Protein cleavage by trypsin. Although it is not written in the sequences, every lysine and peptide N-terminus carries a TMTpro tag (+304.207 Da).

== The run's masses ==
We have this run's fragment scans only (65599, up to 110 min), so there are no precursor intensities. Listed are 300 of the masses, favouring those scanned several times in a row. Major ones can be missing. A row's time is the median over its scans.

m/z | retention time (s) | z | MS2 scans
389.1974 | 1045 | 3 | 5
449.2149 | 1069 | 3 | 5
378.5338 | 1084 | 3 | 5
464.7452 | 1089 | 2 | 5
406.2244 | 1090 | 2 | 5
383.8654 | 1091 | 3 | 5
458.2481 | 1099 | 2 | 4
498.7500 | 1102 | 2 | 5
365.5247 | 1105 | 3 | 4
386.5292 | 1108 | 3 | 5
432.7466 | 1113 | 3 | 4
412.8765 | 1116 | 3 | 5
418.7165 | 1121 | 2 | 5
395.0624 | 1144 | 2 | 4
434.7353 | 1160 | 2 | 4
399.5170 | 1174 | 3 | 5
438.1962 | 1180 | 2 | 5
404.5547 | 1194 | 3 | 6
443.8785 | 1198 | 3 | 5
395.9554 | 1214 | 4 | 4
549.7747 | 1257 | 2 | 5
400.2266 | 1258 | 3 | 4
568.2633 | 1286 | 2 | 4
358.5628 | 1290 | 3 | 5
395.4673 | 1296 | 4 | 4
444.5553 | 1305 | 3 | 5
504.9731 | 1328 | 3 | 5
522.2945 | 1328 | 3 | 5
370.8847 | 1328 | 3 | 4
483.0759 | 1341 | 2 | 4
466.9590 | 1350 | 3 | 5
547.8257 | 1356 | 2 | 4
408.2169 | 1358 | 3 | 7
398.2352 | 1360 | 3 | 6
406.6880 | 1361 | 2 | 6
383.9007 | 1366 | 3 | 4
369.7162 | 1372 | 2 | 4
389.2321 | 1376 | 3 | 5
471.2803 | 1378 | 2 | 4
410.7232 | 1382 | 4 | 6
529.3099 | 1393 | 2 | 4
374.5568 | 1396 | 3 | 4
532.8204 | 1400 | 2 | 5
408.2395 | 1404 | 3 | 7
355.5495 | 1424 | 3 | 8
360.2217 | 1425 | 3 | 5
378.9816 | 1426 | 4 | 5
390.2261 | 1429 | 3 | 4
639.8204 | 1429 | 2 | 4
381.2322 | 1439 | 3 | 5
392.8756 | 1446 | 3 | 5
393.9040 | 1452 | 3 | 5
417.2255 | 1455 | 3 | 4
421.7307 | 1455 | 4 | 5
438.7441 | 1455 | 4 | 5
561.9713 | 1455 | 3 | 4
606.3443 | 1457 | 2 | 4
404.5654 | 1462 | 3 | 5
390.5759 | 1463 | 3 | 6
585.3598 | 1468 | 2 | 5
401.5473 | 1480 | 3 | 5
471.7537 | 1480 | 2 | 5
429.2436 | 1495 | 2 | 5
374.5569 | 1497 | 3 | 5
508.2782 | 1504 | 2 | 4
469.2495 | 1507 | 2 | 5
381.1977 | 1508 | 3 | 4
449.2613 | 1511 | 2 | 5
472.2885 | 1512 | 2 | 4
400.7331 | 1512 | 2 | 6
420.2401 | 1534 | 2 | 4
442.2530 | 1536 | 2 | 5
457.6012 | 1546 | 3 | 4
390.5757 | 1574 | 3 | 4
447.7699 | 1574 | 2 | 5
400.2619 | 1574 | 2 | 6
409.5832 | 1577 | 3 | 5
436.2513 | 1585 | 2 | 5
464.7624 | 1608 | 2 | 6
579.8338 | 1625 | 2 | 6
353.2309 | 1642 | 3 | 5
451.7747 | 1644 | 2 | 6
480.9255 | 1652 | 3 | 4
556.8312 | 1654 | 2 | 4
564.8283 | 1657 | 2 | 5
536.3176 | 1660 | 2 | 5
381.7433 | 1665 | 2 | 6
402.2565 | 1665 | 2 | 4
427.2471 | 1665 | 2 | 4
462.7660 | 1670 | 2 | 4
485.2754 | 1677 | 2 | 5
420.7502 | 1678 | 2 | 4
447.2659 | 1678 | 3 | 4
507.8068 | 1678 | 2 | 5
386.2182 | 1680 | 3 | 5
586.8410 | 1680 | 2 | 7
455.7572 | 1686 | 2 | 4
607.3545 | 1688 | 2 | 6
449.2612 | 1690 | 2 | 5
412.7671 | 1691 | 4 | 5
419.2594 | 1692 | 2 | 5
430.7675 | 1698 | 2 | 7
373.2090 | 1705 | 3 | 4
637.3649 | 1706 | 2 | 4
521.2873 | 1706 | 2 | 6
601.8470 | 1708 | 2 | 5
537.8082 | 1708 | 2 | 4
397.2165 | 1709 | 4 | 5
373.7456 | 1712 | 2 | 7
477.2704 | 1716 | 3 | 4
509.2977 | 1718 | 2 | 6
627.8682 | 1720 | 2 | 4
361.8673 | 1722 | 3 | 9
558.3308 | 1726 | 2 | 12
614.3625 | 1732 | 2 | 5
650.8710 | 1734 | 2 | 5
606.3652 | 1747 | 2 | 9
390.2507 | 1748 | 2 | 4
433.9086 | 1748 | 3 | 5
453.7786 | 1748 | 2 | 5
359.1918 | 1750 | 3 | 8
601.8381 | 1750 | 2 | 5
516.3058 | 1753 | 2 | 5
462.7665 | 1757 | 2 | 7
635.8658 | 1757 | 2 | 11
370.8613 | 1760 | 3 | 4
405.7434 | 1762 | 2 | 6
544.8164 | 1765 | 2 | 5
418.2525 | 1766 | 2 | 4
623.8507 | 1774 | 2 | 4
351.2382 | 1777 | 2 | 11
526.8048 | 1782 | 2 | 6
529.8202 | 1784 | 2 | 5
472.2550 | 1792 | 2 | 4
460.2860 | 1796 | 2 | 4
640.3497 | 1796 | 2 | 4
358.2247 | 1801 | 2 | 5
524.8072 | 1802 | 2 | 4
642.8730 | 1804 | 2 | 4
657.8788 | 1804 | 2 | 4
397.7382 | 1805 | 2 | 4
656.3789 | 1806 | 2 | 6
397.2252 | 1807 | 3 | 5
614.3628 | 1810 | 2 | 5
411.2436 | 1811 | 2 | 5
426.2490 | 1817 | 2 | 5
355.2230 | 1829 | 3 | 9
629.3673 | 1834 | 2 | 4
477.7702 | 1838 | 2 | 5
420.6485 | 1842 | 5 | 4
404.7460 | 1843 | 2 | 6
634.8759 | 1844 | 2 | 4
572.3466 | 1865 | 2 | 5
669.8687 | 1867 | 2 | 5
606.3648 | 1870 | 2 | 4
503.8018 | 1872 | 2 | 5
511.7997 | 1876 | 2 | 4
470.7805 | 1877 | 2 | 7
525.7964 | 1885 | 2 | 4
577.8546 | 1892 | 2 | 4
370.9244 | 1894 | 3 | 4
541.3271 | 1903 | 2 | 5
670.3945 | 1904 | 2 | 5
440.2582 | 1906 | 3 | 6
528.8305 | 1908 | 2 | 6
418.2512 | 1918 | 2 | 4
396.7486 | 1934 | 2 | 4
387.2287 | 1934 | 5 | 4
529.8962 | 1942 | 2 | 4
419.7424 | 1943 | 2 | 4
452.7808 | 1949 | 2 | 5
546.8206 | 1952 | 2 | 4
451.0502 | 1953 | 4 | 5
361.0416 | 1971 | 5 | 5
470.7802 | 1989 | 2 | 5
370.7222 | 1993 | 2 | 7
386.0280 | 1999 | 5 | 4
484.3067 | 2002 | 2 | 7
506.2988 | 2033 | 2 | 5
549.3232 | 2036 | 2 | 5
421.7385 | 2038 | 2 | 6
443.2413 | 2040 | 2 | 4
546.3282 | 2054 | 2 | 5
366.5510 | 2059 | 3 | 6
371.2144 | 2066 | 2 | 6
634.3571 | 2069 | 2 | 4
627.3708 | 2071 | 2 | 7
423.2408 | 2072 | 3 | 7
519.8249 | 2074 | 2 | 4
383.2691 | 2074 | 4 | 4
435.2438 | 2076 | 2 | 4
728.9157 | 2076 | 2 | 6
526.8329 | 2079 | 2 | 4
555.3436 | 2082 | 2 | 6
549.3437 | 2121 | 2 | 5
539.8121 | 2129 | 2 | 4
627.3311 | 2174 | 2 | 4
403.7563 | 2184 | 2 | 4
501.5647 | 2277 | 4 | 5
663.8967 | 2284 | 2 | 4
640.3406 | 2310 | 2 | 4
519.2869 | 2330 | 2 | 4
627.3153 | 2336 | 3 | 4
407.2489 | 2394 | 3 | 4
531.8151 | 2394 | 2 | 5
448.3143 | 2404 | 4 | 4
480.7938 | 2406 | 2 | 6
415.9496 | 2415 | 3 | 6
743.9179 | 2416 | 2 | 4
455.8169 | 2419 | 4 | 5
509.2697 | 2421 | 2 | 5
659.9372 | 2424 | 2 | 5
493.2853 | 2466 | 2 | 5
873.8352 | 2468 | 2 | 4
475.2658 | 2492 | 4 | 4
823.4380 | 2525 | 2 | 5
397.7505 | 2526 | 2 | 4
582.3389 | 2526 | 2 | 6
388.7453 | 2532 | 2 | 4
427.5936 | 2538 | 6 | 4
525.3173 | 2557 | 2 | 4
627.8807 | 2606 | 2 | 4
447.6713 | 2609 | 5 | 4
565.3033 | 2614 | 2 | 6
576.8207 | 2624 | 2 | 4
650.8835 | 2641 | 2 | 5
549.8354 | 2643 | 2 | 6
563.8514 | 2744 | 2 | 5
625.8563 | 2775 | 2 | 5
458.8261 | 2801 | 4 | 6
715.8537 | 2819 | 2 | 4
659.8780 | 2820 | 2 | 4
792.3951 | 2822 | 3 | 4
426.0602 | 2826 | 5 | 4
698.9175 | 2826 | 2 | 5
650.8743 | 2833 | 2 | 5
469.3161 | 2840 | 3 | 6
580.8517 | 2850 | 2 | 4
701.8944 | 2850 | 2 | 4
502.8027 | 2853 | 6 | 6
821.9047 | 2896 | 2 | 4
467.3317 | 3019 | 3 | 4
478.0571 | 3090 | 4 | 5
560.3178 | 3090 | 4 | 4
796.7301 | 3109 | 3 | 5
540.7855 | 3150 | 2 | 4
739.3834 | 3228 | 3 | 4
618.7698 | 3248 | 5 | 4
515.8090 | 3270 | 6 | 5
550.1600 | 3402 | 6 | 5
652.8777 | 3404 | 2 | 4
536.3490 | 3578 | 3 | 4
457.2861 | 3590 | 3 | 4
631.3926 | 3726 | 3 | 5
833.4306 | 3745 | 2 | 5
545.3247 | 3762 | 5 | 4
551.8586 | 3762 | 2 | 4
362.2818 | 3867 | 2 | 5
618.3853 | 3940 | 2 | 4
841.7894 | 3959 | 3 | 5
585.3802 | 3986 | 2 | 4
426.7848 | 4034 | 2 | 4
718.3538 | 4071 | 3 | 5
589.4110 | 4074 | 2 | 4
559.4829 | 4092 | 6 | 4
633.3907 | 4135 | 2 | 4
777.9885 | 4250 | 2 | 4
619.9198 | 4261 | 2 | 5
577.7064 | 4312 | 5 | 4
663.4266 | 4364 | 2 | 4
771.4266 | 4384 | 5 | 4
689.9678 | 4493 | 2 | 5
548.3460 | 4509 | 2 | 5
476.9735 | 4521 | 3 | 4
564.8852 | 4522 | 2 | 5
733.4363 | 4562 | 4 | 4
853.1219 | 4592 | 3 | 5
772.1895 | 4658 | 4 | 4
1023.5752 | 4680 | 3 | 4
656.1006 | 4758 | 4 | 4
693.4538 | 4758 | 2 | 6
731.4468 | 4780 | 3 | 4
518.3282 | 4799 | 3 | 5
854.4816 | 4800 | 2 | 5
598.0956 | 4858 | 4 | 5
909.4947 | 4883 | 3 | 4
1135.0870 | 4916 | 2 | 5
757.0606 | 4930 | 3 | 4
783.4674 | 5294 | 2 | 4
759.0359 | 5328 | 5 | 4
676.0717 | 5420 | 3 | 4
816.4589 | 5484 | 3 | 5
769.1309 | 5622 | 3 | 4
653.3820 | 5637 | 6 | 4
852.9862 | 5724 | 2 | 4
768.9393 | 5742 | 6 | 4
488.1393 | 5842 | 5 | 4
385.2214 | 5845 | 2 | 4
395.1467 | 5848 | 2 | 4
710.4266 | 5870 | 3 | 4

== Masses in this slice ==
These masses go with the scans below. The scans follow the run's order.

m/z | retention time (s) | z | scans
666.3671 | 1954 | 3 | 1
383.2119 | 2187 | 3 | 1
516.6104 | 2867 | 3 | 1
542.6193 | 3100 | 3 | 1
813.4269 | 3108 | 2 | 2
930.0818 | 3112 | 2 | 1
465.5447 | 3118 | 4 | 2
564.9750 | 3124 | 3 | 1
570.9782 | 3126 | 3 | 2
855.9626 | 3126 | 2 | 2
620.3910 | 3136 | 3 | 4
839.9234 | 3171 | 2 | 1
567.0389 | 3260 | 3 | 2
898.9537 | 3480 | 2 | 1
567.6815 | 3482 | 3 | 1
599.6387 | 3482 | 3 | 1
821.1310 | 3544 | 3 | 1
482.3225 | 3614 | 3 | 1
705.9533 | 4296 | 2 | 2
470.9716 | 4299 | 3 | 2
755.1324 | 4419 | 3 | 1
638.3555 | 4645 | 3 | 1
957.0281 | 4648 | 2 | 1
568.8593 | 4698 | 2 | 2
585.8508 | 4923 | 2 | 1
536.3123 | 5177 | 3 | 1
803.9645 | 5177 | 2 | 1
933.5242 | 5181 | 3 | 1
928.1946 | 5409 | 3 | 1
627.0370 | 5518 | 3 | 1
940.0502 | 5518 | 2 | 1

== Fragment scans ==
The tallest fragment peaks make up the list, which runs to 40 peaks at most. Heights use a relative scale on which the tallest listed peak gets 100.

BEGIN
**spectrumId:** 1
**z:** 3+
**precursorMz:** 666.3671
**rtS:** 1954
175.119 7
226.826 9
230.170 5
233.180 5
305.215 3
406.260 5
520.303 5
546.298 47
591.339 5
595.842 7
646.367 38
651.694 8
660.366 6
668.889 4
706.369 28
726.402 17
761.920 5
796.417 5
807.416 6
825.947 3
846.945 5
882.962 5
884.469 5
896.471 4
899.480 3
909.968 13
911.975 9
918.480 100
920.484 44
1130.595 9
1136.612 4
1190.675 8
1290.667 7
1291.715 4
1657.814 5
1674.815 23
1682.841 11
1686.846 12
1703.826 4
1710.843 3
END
Assignment: TNADTPKDAQTAR (near certain, 99%)
Ion assignments: y5 (546.30) | y9²⁺ (646.37) | b4 (706.37) | b8²⁺ (726.40) | y8 (1190.68) | y1 (175.12) | y8²⁺ (595.84) | b5 (807.42) | parent-H2O³⁺ (660.37) | b9²⁺ (761.92) | b2 (520.30) | b1 (406.26) | y12²⁺ (796.42) | b3 (591.34) | b7²⁺ (668.89) | y9 (1291.72) | b10²⁺ (825.95) | cleaved tag (305.22)

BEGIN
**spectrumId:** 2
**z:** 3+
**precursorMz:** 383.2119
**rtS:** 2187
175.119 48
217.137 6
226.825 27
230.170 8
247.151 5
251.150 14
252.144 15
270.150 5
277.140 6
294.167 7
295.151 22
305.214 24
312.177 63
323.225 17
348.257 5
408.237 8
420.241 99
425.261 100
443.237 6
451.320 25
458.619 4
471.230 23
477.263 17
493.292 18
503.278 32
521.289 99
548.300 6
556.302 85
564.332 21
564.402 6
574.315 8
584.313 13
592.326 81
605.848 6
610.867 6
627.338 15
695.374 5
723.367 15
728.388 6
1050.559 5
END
Assignment: DTAMLHR (near certain, 99%)
Ion assignments: y3 (425.26) | b2 (521.29) | b1 (420.24) | y4 (556.30) | b3 (592.33) | y2 (312.18) | y1 (175.12) | b2-H2O (503.28) | cleaved tag (305.21) | y2-NH3 (295.15) | a3 (564.33) | a2 (493.29) | b4 (723.37) | y5 (627.34) | internal LH (251.15) | y3-NH3 (408.24) | b3-H2O (574.32) | y2-H2O (294.17) | y6 (728.39) | a4 (695.37)

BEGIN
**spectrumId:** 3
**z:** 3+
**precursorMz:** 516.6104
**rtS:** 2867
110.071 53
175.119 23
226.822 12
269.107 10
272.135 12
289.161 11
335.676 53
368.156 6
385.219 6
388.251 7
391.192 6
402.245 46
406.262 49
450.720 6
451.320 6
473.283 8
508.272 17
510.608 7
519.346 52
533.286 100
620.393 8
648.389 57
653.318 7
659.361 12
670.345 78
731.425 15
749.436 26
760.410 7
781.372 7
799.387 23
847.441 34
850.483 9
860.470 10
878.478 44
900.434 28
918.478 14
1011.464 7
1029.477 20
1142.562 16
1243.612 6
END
Assignment: TLETEHMLNR (near certain, 99%)
Ion assignments: y4 (533.29) | y5 (670.35) | b3 (648.39) | immonium H (110.07) | y5²⁺ (335.68) | b2 (519.35) | b1 (406.26) | y3 (402.25) | b5 (878.48) | y7 (900.43) | b4 (749.44) | y6 (799.39) | y1 (175.12) | y8 (1029.48) | b6²⁺ (508.27) | y9 (1142.56) | b4-H2O (731.43) | y2-NH3 (272.14) | y2 (289.16) | b5-H2O (860.47) | internal HM (269.11) | a5 (850.48) | a3 (620.39) | y5-NH3 (653.32) | y6-H2O (781.37) | y8-H2O (1011.46) | parent-H2O³⁺ (510.61) | internal TEH (368.16) | y3-NH3 (385.22) | y6-H2O²⁺ (391.19) | y7²⁺ (450.72)

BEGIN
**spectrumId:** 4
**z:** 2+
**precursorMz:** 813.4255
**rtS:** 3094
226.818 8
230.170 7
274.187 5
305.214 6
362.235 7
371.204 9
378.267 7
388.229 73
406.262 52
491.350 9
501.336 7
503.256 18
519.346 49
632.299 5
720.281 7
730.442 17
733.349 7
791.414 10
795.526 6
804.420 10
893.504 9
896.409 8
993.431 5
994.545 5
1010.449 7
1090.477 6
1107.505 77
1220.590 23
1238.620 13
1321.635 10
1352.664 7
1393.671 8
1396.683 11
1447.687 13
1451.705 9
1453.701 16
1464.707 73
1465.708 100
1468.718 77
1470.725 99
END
Assignment: TLPNYTEDNVR (near certain, 99%)
Ion assignments: y9 (1107.51) | y3 (388.23) | b1 (406.26) | b2 (519.35) | y10 (1220.59) | y4 (503.26) | b4 (730.44) | b8 (1238.62) | parent-H2O²⁺ (804.42) | b5 (893.50) | y3-NH3 (371.20) | a2 (491.35) | y7 (896.41) | b2-H2O (501.34) | internal PNYTED (720.28) | b9 (1352.66) | y8 (1010.45) | y6 (733.35) | a1 (378.27) | y9-NH3 (1090.48) | cleaved tag (305.21) | y8-NH3 (993.43) | y5 (632.30) | y2 (274.19) | b6 (994.55)

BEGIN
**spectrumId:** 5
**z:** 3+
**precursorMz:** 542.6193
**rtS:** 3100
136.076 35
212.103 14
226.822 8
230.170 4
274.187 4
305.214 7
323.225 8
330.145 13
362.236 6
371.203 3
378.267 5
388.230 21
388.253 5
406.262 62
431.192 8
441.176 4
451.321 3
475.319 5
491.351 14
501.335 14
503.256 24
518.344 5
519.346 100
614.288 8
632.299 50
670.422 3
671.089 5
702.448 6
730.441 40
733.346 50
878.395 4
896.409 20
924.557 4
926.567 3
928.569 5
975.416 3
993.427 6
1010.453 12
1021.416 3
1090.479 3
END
Same neutral mass as scan 4, in a different charge state and at about the same time. Shared peaks include scan 4's b4, y2, y3, y4, y5, y6, y7 and y8.
Assignment: TLPNYTEDNVR (near certain, 99%)
Ion assignments: b2 (519.35) | b1 (406.26) | y6 (733.35) | y5 (632.30) | b4 (730.44) | immonium Y (136.08) | y4 (503.26) | y3 (388.23) | y7 (896.41) | a2 (491.35) | internal PN (212.10) | b2-H2O (501.34) | y8 (1010.45) | y5-H2O (614.29) | cleaved tag (305.21) | a4 (702.45) | y8-NH3 (993.43) | a1 (378.27) | y7-H2O (878.40) | y2 (274.19) | y3-NH3 (371.20) | y9-NH3 (1090.48)

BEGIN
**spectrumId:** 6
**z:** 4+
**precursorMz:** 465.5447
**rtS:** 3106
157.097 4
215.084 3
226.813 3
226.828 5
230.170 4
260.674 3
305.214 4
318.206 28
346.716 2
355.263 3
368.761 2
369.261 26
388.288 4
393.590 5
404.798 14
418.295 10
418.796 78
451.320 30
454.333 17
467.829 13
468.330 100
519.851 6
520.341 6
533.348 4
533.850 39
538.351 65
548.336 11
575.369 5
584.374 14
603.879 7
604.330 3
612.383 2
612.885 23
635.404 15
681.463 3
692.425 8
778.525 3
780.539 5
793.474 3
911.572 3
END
Assignment: KVVMTGPSK (near certain, 99%)
Ion assignments: b3²⁺ (468.33) | b2²⁺ (418.80) | y2 (538.35) | b4²⁺ (533.85) | y1 (451.32) | y3²⁺ (318.21) | b1²⁺ (369.26) | b6²⁺ (612.89) | y3 (635.40) | b5²⁺ (584.37) | y4 (692.43) | b6-H2O²⁺ (603.88) | y2-H2O (520.34) | b5-H2O²⁺ (575.37) | cleaved tag (305.21) | y2-H2O²⁺ (260.67) | y5 (793.47) | y4²⁺ (346.72)

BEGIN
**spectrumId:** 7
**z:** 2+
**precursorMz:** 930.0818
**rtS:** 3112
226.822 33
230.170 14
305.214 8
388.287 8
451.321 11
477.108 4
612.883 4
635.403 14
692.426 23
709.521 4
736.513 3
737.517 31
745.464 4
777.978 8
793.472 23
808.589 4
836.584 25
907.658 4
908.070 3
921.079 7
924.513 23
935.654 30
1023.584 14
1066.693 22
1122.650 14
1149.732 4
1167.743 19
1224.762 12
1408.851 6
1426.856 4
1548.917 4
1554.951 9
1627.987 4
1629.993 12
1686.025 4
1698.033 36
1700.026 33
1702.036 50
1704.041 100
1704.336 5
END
Same neutral mass as scan 6, in a different charge state and at about the same time. Recurring here: that scan's b6²⁺, y1, y3, y4 and y5.
Assignment: KVVMTGPSK (near certain, 99%)
Ion assignments: b1 (737.52) | b3 (935.65) | b2 (836.58) | y4 (692.43) | y6 (924.51) | y5 (793.47) | b4 (1066.69) | b5 (1167.74) | y8 (1122.65) | y7 (1023.58) | y3 (635.40) | b6 (1224.76) | y1 (451.32) | cleaved tag (305.21) | parent-H2O²⁺ (921.08) | b8 (1408.85) | a3 (907.66) | b6²⁺ (612.88) | b5-H2O (1149.73) | a2 (808.59) | a1 (709.52)

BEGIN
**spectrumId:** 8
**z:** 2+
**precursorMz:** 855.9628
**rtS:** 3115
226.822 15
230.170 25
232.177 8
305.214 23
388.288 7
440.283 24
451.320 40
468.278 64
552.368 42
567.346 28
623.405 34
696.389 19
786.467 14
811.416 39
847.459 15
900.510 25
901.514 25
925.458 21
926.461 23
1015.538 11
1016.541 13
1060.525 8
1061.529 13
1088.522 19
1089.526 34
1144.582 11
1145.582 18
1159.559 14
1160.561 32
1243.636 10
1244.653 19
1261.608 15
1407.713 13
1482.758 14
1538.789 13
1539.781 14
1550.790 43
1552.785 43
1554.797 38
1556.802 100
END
Assignment: YVEDNYATK (near certain, 99%)
Ion assignments: b1 (468.28) | y2 (552.37) | y1 (451.32) | b4 (811.42) | y3 (623.41) | b2 (567.35) | y5+i (901.51) | y5 (900.51) | a1 (440.28) | b5+i (926.46) | cleaved tag (305.21) | b5 (925.46) | b3 (696.39) | b6 (1088.52) | b7 (1159.56) | y4 (786.47) | y6+i (1016.54) | y7 (1144.58) | y6 (1015.54) | a6 (1060.53)

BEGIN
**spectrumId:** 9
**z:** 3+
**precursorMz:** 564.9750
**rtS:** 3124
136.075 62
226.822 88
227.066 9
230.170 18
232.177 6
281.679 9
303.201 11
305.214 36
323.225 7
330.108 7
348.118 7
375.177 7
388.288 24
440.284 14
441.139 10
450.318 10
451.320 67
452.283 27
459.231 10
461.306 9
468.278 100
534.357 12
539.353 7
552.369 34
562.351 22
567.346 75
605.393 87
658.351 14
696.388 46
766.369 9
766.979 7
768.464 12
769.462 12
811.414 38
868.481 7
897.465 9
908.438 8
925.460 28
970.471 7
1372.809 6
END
Against scan 8, the neutral mass is about 18.01 Da lighter. Recurring here: that scan's b1, b2, b3, b4, b5 and y1. Shifted by that mass: that scan's y2 to 534.36, y3 to 605.39, y4 to 768.46.
Assignment: YVEDNYAT[-18.0106]K (toss-up, 55%)
Ion assignments: b1 (468.28) | y3 (605.39) | b2 (567.35) | y1 (451.32) | immonium Y (136.08) | b3 (696.39) | b4 (811.41) | cleaved tag (305.21) | b5 (925.46) | a1 (440.28) | y2 (534.36) | y4 (768.46) | y3²⁺ (303.20) | a5 (897.47) | b5-NH3 (908.44) | a2 (539.35)

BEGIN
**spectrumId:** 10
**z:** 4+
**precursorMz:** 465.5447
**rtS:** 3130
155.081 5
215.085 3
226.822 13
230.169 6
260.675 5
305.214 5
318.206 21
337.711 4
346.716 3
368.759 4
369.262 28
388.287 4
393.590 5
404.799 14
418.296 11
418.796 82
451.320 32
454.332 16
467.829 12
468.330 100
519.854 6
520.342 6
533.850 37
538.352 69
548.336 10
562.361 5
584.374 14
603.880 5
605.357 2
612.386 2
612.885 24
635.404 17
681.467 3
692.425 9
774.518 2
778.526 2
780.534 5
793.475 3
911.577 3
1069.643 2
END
The same precursor as scan 6 and at about the same time. The peaks in common include scan 6's b6²⁺, y1, y2, y3, y3²⁺, y4, y4²⁺ and y5.
Assignment: KVVMTGPSK (near certain, 99%)
Ion assignments: b3²⁺ (468.33) | b2²⁺ (418.80) | y2 (538.35) | b4²⁺ (533.85) | y1 (451.32) | b1²⁺ (369.26) | b6²⁺ (612.89) | y3²⁺ (318.21) | y3 (635.40) | b5²⁺ (584.37) | y4 (692.43) | y2-H2O (520.34) | cleaved tag (305.21) | b6-H2O²⁺ (603.88) | internal GP (155.08) | y2-H2O²⁺ (260.68) | y4-H2O²⁺ (337.71) | y4²⁺ (346.72) | y5 (793.48)

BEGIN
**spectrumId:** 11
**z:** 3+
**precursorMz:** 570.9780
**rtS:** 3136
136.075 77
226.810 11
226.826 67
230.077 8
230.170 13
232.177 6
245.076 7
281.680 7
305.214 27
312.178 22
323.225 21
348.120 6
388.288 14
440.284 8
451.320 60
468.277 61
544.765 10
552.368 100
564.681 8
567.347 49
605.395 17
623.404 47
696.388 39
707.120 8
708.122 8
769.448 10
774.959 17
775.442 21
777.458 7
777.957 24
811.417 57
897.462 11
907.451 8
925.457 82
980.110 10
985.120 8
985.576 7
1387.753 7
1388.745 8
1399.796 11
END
The same neutral mass as scan 8, at another charge and at about the same time. The peaks in common include scan 8's b1, b2, b3, b4, b5, y1, y2 and y3.
Assignment: YVEDNYATK (very likely, 95%)
Ion assignments: y2 (552.37) | b5 (925.46) | immonium Y (136.08) | b1 (468.28) | y1 (451.32) | b4 (811.42) | b2 (567.35) | y3 (623.40) | b3 (696.39) | cleaved tag (305.21) | y3-H2O (605.40) | a5 (897.46) | y4-NH3 (769.45) | b5-H2O (907.45) | a1 (440.28) | internal DN (230.08) | internal ED (245.08)

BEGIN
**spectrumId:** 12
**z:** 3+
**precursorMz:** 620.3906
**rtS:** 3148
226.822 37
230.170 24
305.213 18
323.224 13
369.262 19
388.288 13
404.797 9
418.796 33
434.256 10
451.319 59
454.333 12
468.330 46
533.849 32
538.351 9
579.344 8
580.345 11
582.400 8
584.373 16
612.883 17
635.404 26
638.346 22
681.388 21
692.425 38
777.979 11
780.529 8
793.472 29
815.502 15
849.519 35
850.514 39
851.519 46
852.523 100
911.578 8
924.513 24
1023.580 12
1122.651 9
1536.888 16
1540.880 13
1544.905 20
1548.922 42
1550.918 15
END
The same neutral mass as scan 6, at another charge. Shared peaks include scan 6's b4²⁺, b5²⁺, b6²⁺, y1, y2, y3, y4 and y5.
Assignment: KVVMTGPSK (near certain, 99%)
Ion assignments: y1 (451.32) | b3²⁺ (468.33) | y4 (692.43) | b2²⁺ (418.80) | b4²⁺ (533.85) | y5 (793.47) | y3 (635.40) | y6 (924.51) | b1²⁺ (369.26) | cleaved tag (305.21) | b6²⁺ (612.88) | b5²⁺ (584.37) | y7 (1023.58) | y2 (538.35) | y8 (1122.65)

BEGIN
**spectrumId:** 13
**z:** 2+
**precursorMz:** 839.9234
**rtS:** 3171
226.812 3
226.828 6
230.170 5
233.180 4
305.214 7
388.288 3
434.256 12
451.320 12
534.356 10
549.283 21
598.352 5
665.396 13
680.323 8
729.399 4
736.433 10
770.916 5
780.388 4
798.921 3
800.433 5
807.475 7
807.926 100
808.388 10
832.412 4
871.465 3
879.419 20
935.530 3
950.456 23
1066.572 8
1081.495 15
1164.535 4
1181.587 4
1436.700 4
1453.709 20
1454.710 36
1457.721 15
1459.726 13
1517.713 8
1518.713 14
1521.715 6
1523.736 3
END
Assignment: EDMQAAMM[+15.9949]K (near certain, 99%)
Ion assignments: parent-CH4SO²⁺ (807.93) | b6 (950.46) | b2 (549.28) | b5 (879.42) | b7 (1081.50) | y3-CH4SO (665.40) | y1 (451.32) | b1 (434.26) | y2-CH4SO (534.36) | b4 (808.39) | y4-CH4SO (736.43) | b3 (680.32) | y7-CH4SO (1066.57) | y5-CH4SO (807.48) | cleaved tag (305.21) | y4 (800.43) | y2 (598.35) | b8-CH4SO (1164.54) | y3 (729.40) | a4 (780.39) | y5 (871.47) | y6-CH4SO (935.53)

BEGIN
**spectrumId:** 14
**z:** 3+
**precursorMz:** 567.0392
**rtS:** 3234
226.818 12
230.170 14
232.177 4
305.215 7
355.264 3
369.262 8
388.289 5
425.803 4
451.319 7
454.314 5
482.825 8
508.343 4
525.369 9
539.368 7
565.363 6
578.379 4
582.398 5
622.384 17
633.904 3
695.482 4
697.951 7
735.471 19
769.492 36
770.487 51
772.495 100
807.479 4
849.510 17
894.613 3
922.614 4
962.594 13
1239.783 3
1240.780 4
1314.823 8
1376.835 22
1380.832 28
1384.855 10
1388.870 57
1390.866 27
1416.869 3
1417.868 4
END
Assignment: KLGGLGGGK (near certain, 99%)
Ion assignments: y5 (735.47) | y4 (622.38) | y7 (849.51) | y8 (962.59) | b4²⁺ (482.83) | b1²⁺ (369.26) | b5²⁺ (539.37) | cleaved tag (305.22) | y1 (451.32) | y3 (565.36) | b3²⁺ (454.31) | b2²⁺ (425.80) | y2 (508.34)

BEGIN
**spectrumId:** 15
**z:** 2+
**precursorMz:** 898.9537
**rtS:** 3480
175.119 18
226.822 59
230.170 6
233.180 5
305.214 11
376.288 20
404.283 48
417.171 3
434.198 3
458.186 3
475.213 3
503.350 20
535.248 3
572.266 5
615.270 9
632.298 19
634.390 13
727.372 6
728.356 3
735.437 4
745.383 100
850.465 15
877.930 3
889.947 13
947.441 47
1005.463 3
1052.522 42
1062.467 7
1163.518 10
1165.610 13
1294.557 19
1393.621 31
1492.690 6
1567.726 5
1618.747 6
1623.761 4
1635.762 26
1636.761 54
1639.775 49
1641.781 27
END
Assignment: VVMTDSDLPTGSDR (near certain, 99%)
Ion assignments: y7 (745.38) | b1 (404.28) | y9 (947.44) | b7 (1052.52) | y13 (1393.62) | b2 (503.35) | a1 (376.29) | y6 (632.30) | y12 (1294.56) | y1 (175.12) | b5 (850.47) | b3 (634.39) | b8 (1165.61) | parent-H2O²⁺ (889.95) | cleaved tag (305.21) | y11 (1163.52) | y6-NH3 (615.27) | y10 (1062.47) | y7-H2O (727.37) | b4 (735.44) | internal PTGSD (458.19) | y5 (535.25) | y4-NH3 (417.17) | y7-NH3 (728.36) | y4 (434.20)

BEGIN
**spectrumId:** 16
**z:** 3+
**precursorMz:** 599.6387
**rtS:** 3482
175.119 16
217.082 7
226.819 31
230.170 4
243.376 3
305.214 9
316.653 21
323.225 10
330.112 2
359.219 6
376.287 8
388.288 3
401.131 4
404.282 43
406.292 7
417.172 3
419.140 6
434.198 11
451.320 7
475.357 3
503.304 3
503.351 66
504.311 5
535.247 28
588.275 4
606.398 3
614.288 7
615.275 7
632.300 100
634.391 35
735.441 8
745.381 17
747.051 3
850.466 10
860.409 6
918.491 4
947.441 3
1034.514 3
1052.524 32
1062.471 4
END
The same neutral mass as scan 15, at another charge and at about the same time. The peaks in common include that scan's b7, y1, y4, y5, y6, y7, y9 and y10.
Assignment: VVMTDSDLPTGSDR (near certain, 99%)
Ion assignments: y6 (632.30) | b2 (503.35) | b1 (404.28) | b3 (634.39) | b7 (1052.52) | y5 (535.25) | y6²⁺ (316.65) | y7 (745.38) | y1 (175.12) | y4 (434.20) | b5 (850.47) | cleaved tag (305.21) | a1 (376.29) | b4 (735.44) | y6-H2O (614.29) | internal TD (217.08) | y6-NH3 (615.28) | y8 (860.41) | internal TDSD (419.14) | y10 (1062.47) | b7-H2O (1034.51) | y4-NH3 (417.17) | a3 (606.40) | y9 (947.44) | a2 (475.36)

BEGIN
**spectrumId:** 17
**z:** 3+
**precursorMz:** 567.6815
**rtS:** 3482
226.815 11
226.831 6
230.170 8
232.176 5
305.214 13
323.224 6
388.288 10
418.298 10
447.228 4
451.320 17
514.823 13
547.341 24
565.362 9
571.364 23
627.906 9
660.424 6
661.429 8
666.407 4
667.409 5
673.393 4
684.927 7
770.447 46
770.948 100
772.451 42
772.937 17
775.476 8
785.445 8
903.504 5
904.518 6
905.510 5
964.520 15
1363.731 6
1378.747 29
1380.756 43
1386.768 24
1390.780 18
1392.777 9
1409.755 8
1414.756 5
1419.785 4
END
Assignment: KGSFLINASR (very likely, 90%)
Ion assignments: b5²⁺ (571.36) | y9 (964.52) | cleaved tag (305.21) | b4²⁺ (514.82) | b6²⁺ (627.91) | b7²⁺ (684.93) | y4 (447.23) | y6 (673.39)

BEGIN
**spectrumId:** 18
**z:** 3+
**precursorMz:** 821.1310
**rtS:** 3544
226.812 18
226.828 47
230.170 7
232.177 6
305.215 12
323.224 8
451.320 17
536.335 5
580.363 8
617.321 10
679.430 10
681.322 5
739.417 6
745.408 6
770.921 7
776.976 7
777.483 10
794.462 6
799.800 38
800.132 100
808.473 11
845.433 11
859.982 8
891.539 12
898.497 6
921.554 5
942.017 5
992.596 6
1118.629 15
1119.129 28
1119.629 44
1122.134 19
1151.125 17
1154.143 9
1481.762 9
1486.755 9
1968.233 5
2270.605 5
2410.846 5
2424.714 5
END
Assignment: NM[+15.9949]DIDKQALEVEK (very likely, 90%)
Ion assignments: parent-CH4SO³⁺+i (800.13) | parent-CH4SO³⁺ (799.80) | y1 (451.32) | cleaved tag (305.22) | y4 (808.47) | b5-CH4SO (845.43) | y3 (679.43) | y8²⁺+i (777.48) | b3-CH4SO (617.32) | y2 (580.36) | y8²⁺ (776.98) | b8²⁺ (770.92) | y6 (992.60) | b3 (681.32) | y5 (921.55)

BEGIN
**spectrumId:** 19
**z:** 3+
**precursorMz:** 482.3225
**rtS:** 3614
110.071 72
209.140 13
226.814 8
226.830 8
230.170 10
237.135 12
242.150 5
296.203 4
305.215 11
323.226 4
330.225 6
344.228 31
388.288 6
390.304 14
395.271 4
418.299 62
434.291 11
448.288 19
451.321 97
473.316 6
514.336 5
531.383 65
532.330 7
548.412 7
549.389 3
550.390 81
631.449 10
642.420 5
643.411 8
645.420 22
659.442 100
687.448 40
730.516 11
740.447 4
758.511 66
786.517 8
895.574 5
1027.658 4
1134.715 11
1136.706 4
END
Assignment: IIQVHVK (near certain, 99%)
Ion assignments: b3 (659.44) | y1 (451.32) | y2 (550.39) | immonium H (110.07) | b4 (758.51) | b2 (531.38) | b1 (418.30) | y3 (687.45) | y3²⁺ (344.23) | b5²⁺ (448.29) | a1 (390.30) | internal VH-CO (209.14) | internal VH (237.14) | y1-NH3 (434.29) | a4 (730.52) | cleaved tag (305.22) | a3 (631.45) | y4 (786.52) | y6²⁺ (514.34) | internal IQ (242.15) | b3-NH3 (642.42) | b5 (895.57) | y6 (1027.66)

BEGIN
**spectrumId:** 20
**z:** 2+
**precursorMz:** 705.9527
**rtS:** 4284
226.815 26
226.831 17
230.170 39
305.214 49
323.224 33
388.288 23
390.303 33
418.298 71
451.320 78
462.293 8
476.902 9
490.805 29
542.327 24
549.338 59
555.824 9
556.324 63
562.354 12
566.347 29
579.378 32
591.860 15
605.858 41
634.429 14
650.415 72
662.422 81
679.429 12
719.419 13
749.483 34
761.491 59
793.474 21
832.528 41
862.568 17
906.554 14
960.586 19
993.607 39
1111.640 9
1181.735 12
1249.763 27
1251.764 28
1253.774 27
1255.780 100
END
Assignment: IMLVAQK (near certain, 99%)
Ion assignments: b3 (662.42) | y1 (451.32) | y3 (650.42) | b1 (418.30) | b4 (761.49) | b2 (549.34) | cleaved tag (305.21) | b5 (832.53) | y6 (993.61) | y4 (749.48) | a1 (390.30) | y2 (579.38) | b6 (960.59) | y5 (862.57) | a3 (634.43) | y2-NH3 (562.35)

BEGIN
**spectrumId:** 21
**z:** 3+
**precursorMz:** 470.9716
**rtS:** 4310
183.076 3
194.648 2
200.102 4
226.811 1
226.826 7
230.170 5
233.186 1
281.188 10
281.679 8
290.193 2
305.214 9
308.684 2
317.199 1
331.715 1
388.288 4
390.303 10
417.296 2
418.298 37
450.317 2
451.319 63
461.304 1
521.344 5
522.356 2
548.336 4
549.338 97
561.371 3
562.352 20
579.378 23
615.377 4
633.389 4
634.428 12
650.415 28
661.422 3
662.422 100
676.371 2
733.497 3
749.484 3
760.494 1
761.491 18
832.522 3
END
Same neutral mass as scan 20, in a different charge state and at about the same time. The peaks in common include scan 20's b2, b3, b4, b5, y1, y2, y3 and y4.
Assignment: IMLVAQK (near certain, 99%)
Ion assignments: b3 (662.42) | b2 (549.34) | y1 (451.32) | b1 (418.30) | y3 (650.42) | y2 (579.38) | y2-NH3 (562.35) | b4 (761.49) | a3 (634.43) | a1 (390.30) | cleaved tag (305.21) | y2-NH3²⁺ (281.68) | a2 (521.34) | internal AQ (200.10) | y3-NH3 (633.39) | y2-H2O (561.37) | b5 (832.52) | y4 (749.48) | a4 (733.50) | y2²⁺ (290.19) | y3-NH3²⁺ (317.20)

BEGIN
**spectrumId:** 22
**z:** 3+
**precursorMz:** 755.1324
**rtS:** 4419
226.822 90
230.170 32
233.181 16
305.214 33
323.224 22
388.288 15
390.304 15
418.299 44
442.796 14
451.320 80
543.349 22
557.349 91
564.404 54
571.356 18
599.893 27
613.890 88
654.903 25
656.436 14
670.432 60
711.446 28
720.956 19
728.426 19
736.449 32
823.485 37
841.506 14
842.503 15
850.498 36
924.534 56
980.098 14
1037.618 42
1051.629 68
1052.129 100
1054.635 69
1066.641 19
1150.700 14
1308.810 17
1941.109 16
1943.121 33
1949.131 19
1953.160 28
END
Assignment: FKTQLLTSGDLK (near certain, 99%)
Ion assignments: b4²⁺ (557.35) | b5²⁺ (613.89) | y1 (451.32) | b6²⁺ (670.43) | y6 (924.53) | y2 (564.40) | y7 (1037.62) | y5 (823.49) | b10²⁺ (850.50) | cleaved tag (305.21) | y4 (736.45) | b7²⁺ (720.96) | b2²⁺ (442.80) | y8 (1150.70)

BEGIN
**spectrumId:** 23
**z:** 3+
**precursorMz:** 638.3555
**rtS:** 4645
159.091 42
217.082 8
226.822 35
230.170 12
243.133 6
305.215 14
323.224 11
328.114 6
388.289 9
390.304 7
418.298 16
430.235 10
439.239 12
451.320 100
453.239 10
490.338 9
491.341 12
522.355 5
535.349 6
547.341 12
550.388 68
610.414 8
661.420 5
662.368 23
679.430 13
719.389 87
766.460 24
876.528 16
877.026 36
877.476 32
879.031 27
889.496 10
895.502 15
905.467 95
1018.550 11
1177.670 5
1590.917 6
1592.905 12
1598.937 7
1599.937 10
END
Assignment: LEDGWIESEVK (near certain, 99%)
Ion assignments: y1 (451.32) | b5 (905.47) | b4 (719.39) | y2 (550.39) | immonium W (159.09) | a5 (877.48) | y4 (766.46) | b3 (662.37) | b1 (418.30) | y5 (895.50) | cleaved tag (305.22) | y3 (679.43) | b2 (547.34) | b6 (1018.55) | internal ES (217.08) | a1 (390.30) | internal IE (243.13) | y3-H2O (661.42)

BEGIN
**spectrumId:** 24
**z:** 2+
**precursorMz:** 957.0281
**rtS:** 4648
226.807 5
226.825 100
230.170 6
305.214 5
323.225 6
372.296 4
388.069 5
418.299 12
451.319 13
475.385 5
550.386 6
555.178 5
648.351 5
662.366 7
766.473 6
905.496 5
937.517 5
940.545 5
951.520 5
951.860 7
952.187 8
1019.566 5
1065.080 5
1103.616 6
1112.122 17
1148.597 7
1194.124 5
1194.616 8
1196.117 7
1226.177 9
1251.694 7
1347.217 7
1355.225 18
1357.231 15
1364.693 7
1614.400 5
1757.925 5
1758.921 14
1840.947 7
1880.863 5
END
The same neutral mass as scan 23, at another charge and at about the same time. Shared peaks include that scan's b1, b3, y1, y2 and y4.
Assignment: LEDGWIESEVK (very likely, 90%)
Ion assignments: y1 (451.32) | b1 (418.30) | b3 (662.37) | y8 (1251.69) | y4 (766.47) | y2 (550.39) | cleaved tag (305.21)

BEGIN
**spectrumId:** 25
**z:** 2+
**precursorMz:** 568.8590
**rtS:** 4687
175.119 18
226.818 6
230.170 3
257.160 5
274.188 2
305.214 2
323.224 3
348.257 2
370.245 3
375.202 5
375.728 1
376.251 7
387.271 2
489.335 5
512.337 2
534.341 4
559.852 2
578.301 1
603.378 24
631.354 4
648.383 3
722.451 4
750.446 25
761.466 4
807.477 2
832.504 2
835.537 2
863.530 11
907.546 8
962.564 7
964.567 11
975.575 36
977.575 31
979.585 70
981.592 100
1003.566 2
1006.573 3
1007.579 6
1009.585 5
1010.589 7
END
Assignment: ALNFLVR (near certain, 99%)
Ion assignments: b4 (750.45) | b3 (603.38) | y1 (175.12) | b5 (863.53) | b1 (376.25) | b2 (489.34) | internal LNF (375.20) | y2-NH3 (257.16) | a4 (722.45) | y4 (534.34) | y5-NH3 (631.35) | y6 (761.47) | y3-NH3 (370.25) | y5 (648.38) | y2 (274.19) | a5 (835.54) | cleaved tag (305.21) | y3 (387.27) | a1 (348.26) | parent-H2O²⁺ (559.85)

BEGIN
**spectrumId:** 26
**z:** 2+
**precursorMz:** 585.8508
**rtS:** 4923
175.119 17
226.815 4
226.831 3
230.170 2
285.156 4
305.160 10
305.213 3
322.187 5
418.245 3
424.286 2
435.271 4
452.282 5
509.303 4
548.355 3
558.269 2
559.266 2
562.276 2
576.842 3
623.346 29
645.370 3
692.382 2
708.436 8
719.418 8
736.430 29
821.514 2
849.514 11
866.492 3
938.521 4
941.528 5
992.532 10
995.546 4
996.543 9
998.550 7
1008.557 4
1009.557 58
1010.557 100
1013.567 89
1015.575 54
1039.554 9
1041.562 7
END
Assignment: FGNLIFR (near certain, 99%)
Ion assignments: b4 (736.43) | b3 (623.35) | y1 (175.12) | b5 (849.51) | y2-NH3 (305.16) | y6 (719.42) | a4 (708.44) | y2 (322.19) | b1 (452.28) | internal GNL (285.16) | y3 (435.27) | b2 (509.30) | y5-NH3 (645.37) | y4 (548.36) | parent-H2O²⁺ (576.84) | y3-NH3 (418.25) | cleaved tag (305.21) | a1 (424.29) | a5 (821.51)

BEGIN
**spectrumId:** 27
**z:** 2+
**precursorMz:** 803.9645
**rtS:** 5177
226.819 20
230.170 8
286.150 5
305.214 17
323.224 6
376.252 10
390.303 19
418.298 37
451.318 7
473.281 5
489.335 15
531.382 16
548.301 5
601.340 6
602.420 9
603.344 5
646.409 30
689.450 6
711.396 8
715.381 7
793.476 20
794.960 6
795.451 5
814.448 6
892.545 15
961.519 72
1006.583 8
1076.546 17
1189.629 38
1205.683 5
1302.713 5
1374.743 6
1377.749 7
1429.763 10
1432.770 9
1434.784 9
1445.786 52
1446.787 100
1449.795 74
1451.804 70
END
Assignment: ILDFVNQAVQR (near certain, 99%)
Ion assignments: y8 (961.52) | y10 (1189.63) | b1 (418.30) | b3 (646.41) | b4 (793.48) | a1 (390.30) | cleaved tag (305.21) | y9 (1076.55) | b2 (531.38) | b5 (892.55) | b6 (1006.58) | y6 (715.38) | y7 (814.45) | y5 (601.34) | parent-H2O²⁺ (794.96) | y4 (473.28) | y2-NH3 (286.15) | b8 (1205.68) | parent-NH3²⁺ (795.45)

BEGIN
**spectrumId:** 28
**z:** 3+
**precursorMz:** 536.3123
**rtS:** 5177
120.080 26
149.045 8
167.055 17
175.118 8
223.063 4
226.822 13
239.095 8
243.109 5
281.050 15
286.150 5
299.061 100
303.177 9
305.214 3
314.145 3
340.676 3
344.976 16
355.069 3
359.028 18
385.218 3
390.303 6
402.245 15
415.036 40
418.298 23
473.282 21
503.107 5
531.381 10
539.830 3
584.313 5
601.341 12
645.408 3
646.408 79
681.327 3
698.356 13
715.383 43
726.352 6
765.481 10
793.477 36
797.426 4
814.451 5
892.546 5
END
Same neutral mass as scan 27, in a different charge state and at about the same time. The peaks in common include scan 27's b2, b3, b4, b5, y4, y5, y6 and y7.
Assignment: ILDFVNQAVQR (near certain, 99%)
Ion assignments: b3 (646.41) | y6 (715.38) | b4 (793.48) | immonium F (120.08) | b1 (418.30) | y4 (473.28) | y3 (402.25) | y6-NH3 (698.36) | y5 (601.34) | a4 (765.48) | b2 (531.38) | y2 (303.18) | y1 (175.12) | a1 (390.30) | y7 (814.45) | y2-NH3 (286.15) | y5-NH3 (584.31) | b5 (892.55) | internal NQ (243.11) | y7-NH3 (797.43) | internal NQA (314.15) | cleaved tag (305.21) | y3-NH3 (385.22)

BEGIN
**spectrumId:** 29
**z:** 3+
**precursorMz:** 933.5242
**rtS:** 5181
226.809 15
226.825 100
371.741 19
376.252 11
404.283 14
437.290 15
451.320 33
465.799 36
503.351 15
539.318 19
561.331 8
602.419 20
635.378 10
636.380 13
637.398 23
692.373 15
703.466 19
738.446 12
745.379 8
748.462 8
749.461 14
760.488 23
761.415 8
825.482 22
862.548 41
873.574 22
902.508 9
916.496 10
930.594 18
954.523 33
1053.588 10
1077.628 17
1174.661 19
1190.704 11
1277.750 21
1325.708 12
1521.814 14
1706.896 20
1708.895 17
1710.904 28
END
Assignment: VVVTGLGM[+15.9949]LSPVGNTVESTWK (near certain, 99%)
Ion assignments: y1 (451.32) | y5 (954.52) | y2 (637.40) | b5 (760.49) | b6 (873.57) | y4 (825.48) | b10 (1277.75) | b3 (602.42) | b4 (703.47) | b7 (930.59) | b8 (1077.63) | b2 (503.35) | b1 (404.28) | y11 (1521.81) | y9 (1325.71) | y3 (738.45) | b9 (1190.70) | y6 (1053.59) | y11²⁺ (761.42)

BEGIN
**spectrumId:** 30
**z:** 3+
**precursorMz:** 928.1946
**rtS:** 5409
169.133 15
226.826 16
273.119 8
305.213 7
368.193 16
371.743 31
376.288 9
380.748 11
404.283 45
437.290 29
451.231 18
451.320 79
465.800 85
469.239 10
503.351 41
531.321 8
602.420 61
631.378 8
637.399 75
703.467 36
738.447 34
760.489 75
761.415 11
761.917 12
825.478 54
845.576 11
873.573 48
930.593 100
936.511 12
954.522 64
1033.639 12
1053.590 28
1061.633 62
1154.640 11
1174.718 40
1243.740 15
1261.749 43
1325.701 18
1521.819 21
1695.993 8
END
Relative to scan 29, this peptide measures about 15.99 Da lighter. Shared peaks include that scan's y2, y3, y4, y5, y6, y9, y11 and y11²⁺. Moved by the same mass: that scan's b8 to 1061.63, b9 to 1174.72, b10 to 1261.75.
Assignment: VVVTGLGMLSPVGNTVESTWK (near certain, 99%)
Ion assignments: b7 (930.59) | y1 (451.32) | b5 (760.49) | y2 (637.40) | y5 (954.52) | b8 (1061.63) | b3 (602.42) | y4 (825.48) | b6 (873.57) | b1 (404.28) | b10 (1261.75) | b2 (503.35) | b9 (1174.72) | b4 (703.47) | y3 (738.45) | y6 (1053.59) | y11 (1521.82) | y9 (1325.70) | internal PVGN (368.19) | b10-H2O (1243.74) | y11²⁺+i (761.92) | a8 (1033.64) | y5-H2O (936.51) | y7 (1154.64) | a6 (845.58) | y11²⁺ (761.42) | internal PVGNT (469.24) | a1 (376.29) | internal GNT (273.12) | cleaved tag (305.21)

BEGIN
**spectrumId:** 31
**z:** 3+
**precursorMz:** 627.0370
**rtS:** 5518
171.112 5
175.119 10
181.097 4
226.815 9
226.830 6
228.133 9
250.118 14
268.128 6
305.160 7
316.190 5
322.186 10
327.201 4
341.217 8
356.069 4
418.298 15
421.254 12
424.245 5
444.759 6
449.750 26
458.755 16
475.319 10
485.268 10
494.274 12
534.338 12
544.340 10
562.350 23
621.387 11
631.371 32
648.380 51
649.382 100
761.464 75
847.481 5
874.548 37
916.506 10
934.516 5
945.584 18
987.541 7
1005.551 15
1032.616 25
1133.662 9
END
Assignment: IGSSPTSAIINIVFR (near certain, 99%)
Ion assignments: b4 (649.38) | y6 (761.46) | y5 (648.38) | y7 (874.55) | b4-H2O (631.37) | y9 (1032.62) | b3 (562.35) | y8 (945.58) | b1 (418.30) | b8 (1005.55) | y3 (421.25) | y4 (534.34) | a4 (621.39) | y1 (175.12) | b2 (475.32) | b3-H2O (544.34) | b7-H2O (916.51) | y2 (322.19) | internal IN (228.13) | y10 (1133.66) | internal IIN (341.22) | y2-NH3 (305.16) | b8-H2O (987.54) | b6 (847.48) | b7 (934.52) | internal NIV (327.20)

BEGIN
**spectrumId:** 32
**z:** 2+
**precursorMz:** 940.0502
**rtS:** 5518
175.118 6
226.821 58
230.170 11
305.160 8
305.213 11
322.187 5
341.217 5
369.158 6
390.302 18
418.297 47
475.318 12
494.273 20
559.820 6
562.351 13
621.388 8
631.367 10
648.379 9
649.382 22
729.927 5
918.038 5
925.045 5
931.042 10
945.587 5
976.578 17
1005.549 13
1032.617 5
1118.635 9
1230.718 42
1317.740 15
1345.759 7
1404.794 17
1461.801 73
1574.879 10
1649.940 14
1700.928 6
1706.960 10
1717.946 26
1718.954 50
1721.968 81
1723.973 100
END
The same neutral mass as scan 31, in a different charge state and at about the same time. Shared peaks include scan 31's b3, b4, b8, y1, y2, y5, y8 and y9.
Assignment: IGSSPTSAIINIVFR (near certain, 99%)
Ion assignments: y14 (1461.80) | b1 (418.30) | y11 (1230.72) | b4 (649.38) | a1 (390.30) | y12 (1317.74) | b3 (562.35) | b8 (1005.55) | b2 (475.32) | cleaved tag (305.21) | b4-H2O (631.37) | parent-H2O²⁺ (931.04) | y5 (648.38) | b9 (1118.64) | a4 (621.39) | y2-NH3 (305.16) | b11 (1345.76) | y1 (175.12) | y8 (945.59) | y9 (1032.62) | y2 (322.19) | internal IIN (341.22)

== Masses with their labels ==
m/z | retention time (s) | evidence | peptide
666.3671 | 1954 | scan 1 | TNADTPKDAQTAR
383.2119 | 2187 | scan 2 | DTAMLHR
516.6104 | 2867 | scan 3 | TLETEHMLNR
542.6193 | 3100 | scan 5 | TLPNYTEDNVR
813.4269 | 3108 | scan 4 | TLPNYTEDNVR
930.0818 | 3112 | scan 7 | KVVMTGPSK
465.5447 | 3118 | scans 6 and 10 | KVVMTGPSK
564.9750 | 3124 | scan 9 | YVEDNYAT[-18.0106]K (uncertain)
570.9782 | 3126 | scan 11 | YVEDNYATK
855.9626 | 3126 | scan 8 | YVEDNYATK
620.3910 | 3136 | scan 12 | KVVMTGPSK
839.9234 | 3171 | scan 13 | EDMQAAMM[+15.9949]K
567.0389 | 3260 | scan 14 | KLGGLGGGK
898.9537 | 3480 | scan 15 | VVMTDSDLPTGSDR
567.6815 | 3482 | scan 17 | KGSFLINASR
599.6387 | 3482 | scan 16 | VVMTDSDLPTGSDR
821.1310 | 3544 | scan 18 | NM[+15.9949]DIDKQALEVEK
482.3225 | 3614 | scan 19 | IIQVHVK
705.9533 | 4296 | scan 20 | IMLVAQK
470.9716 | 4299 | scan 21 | IMLVAQK
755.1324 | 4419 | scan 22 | FKTQLLTSGDLK
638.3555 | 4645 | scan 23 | LEDGWIESEVK
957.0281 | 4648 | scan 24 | LEDGWIESEVK
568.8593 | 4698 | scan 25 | ALNFLVR
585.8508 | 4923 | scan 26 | FGNLIFR
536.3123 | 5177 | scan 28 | ILDFVNQAVQR
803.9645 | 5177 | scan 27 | ILDFVNQAVQR
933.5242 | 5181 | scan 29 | VVVTGLGM[+15.9949]LSPVGNTVESTWK
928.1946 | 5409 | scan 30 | VVVTGLGMLSPVGNTVESTWK
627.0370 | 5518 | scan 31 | IGSSPTSAIINIVFR
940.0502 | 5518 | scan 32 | IGSSPTSAIINIVFR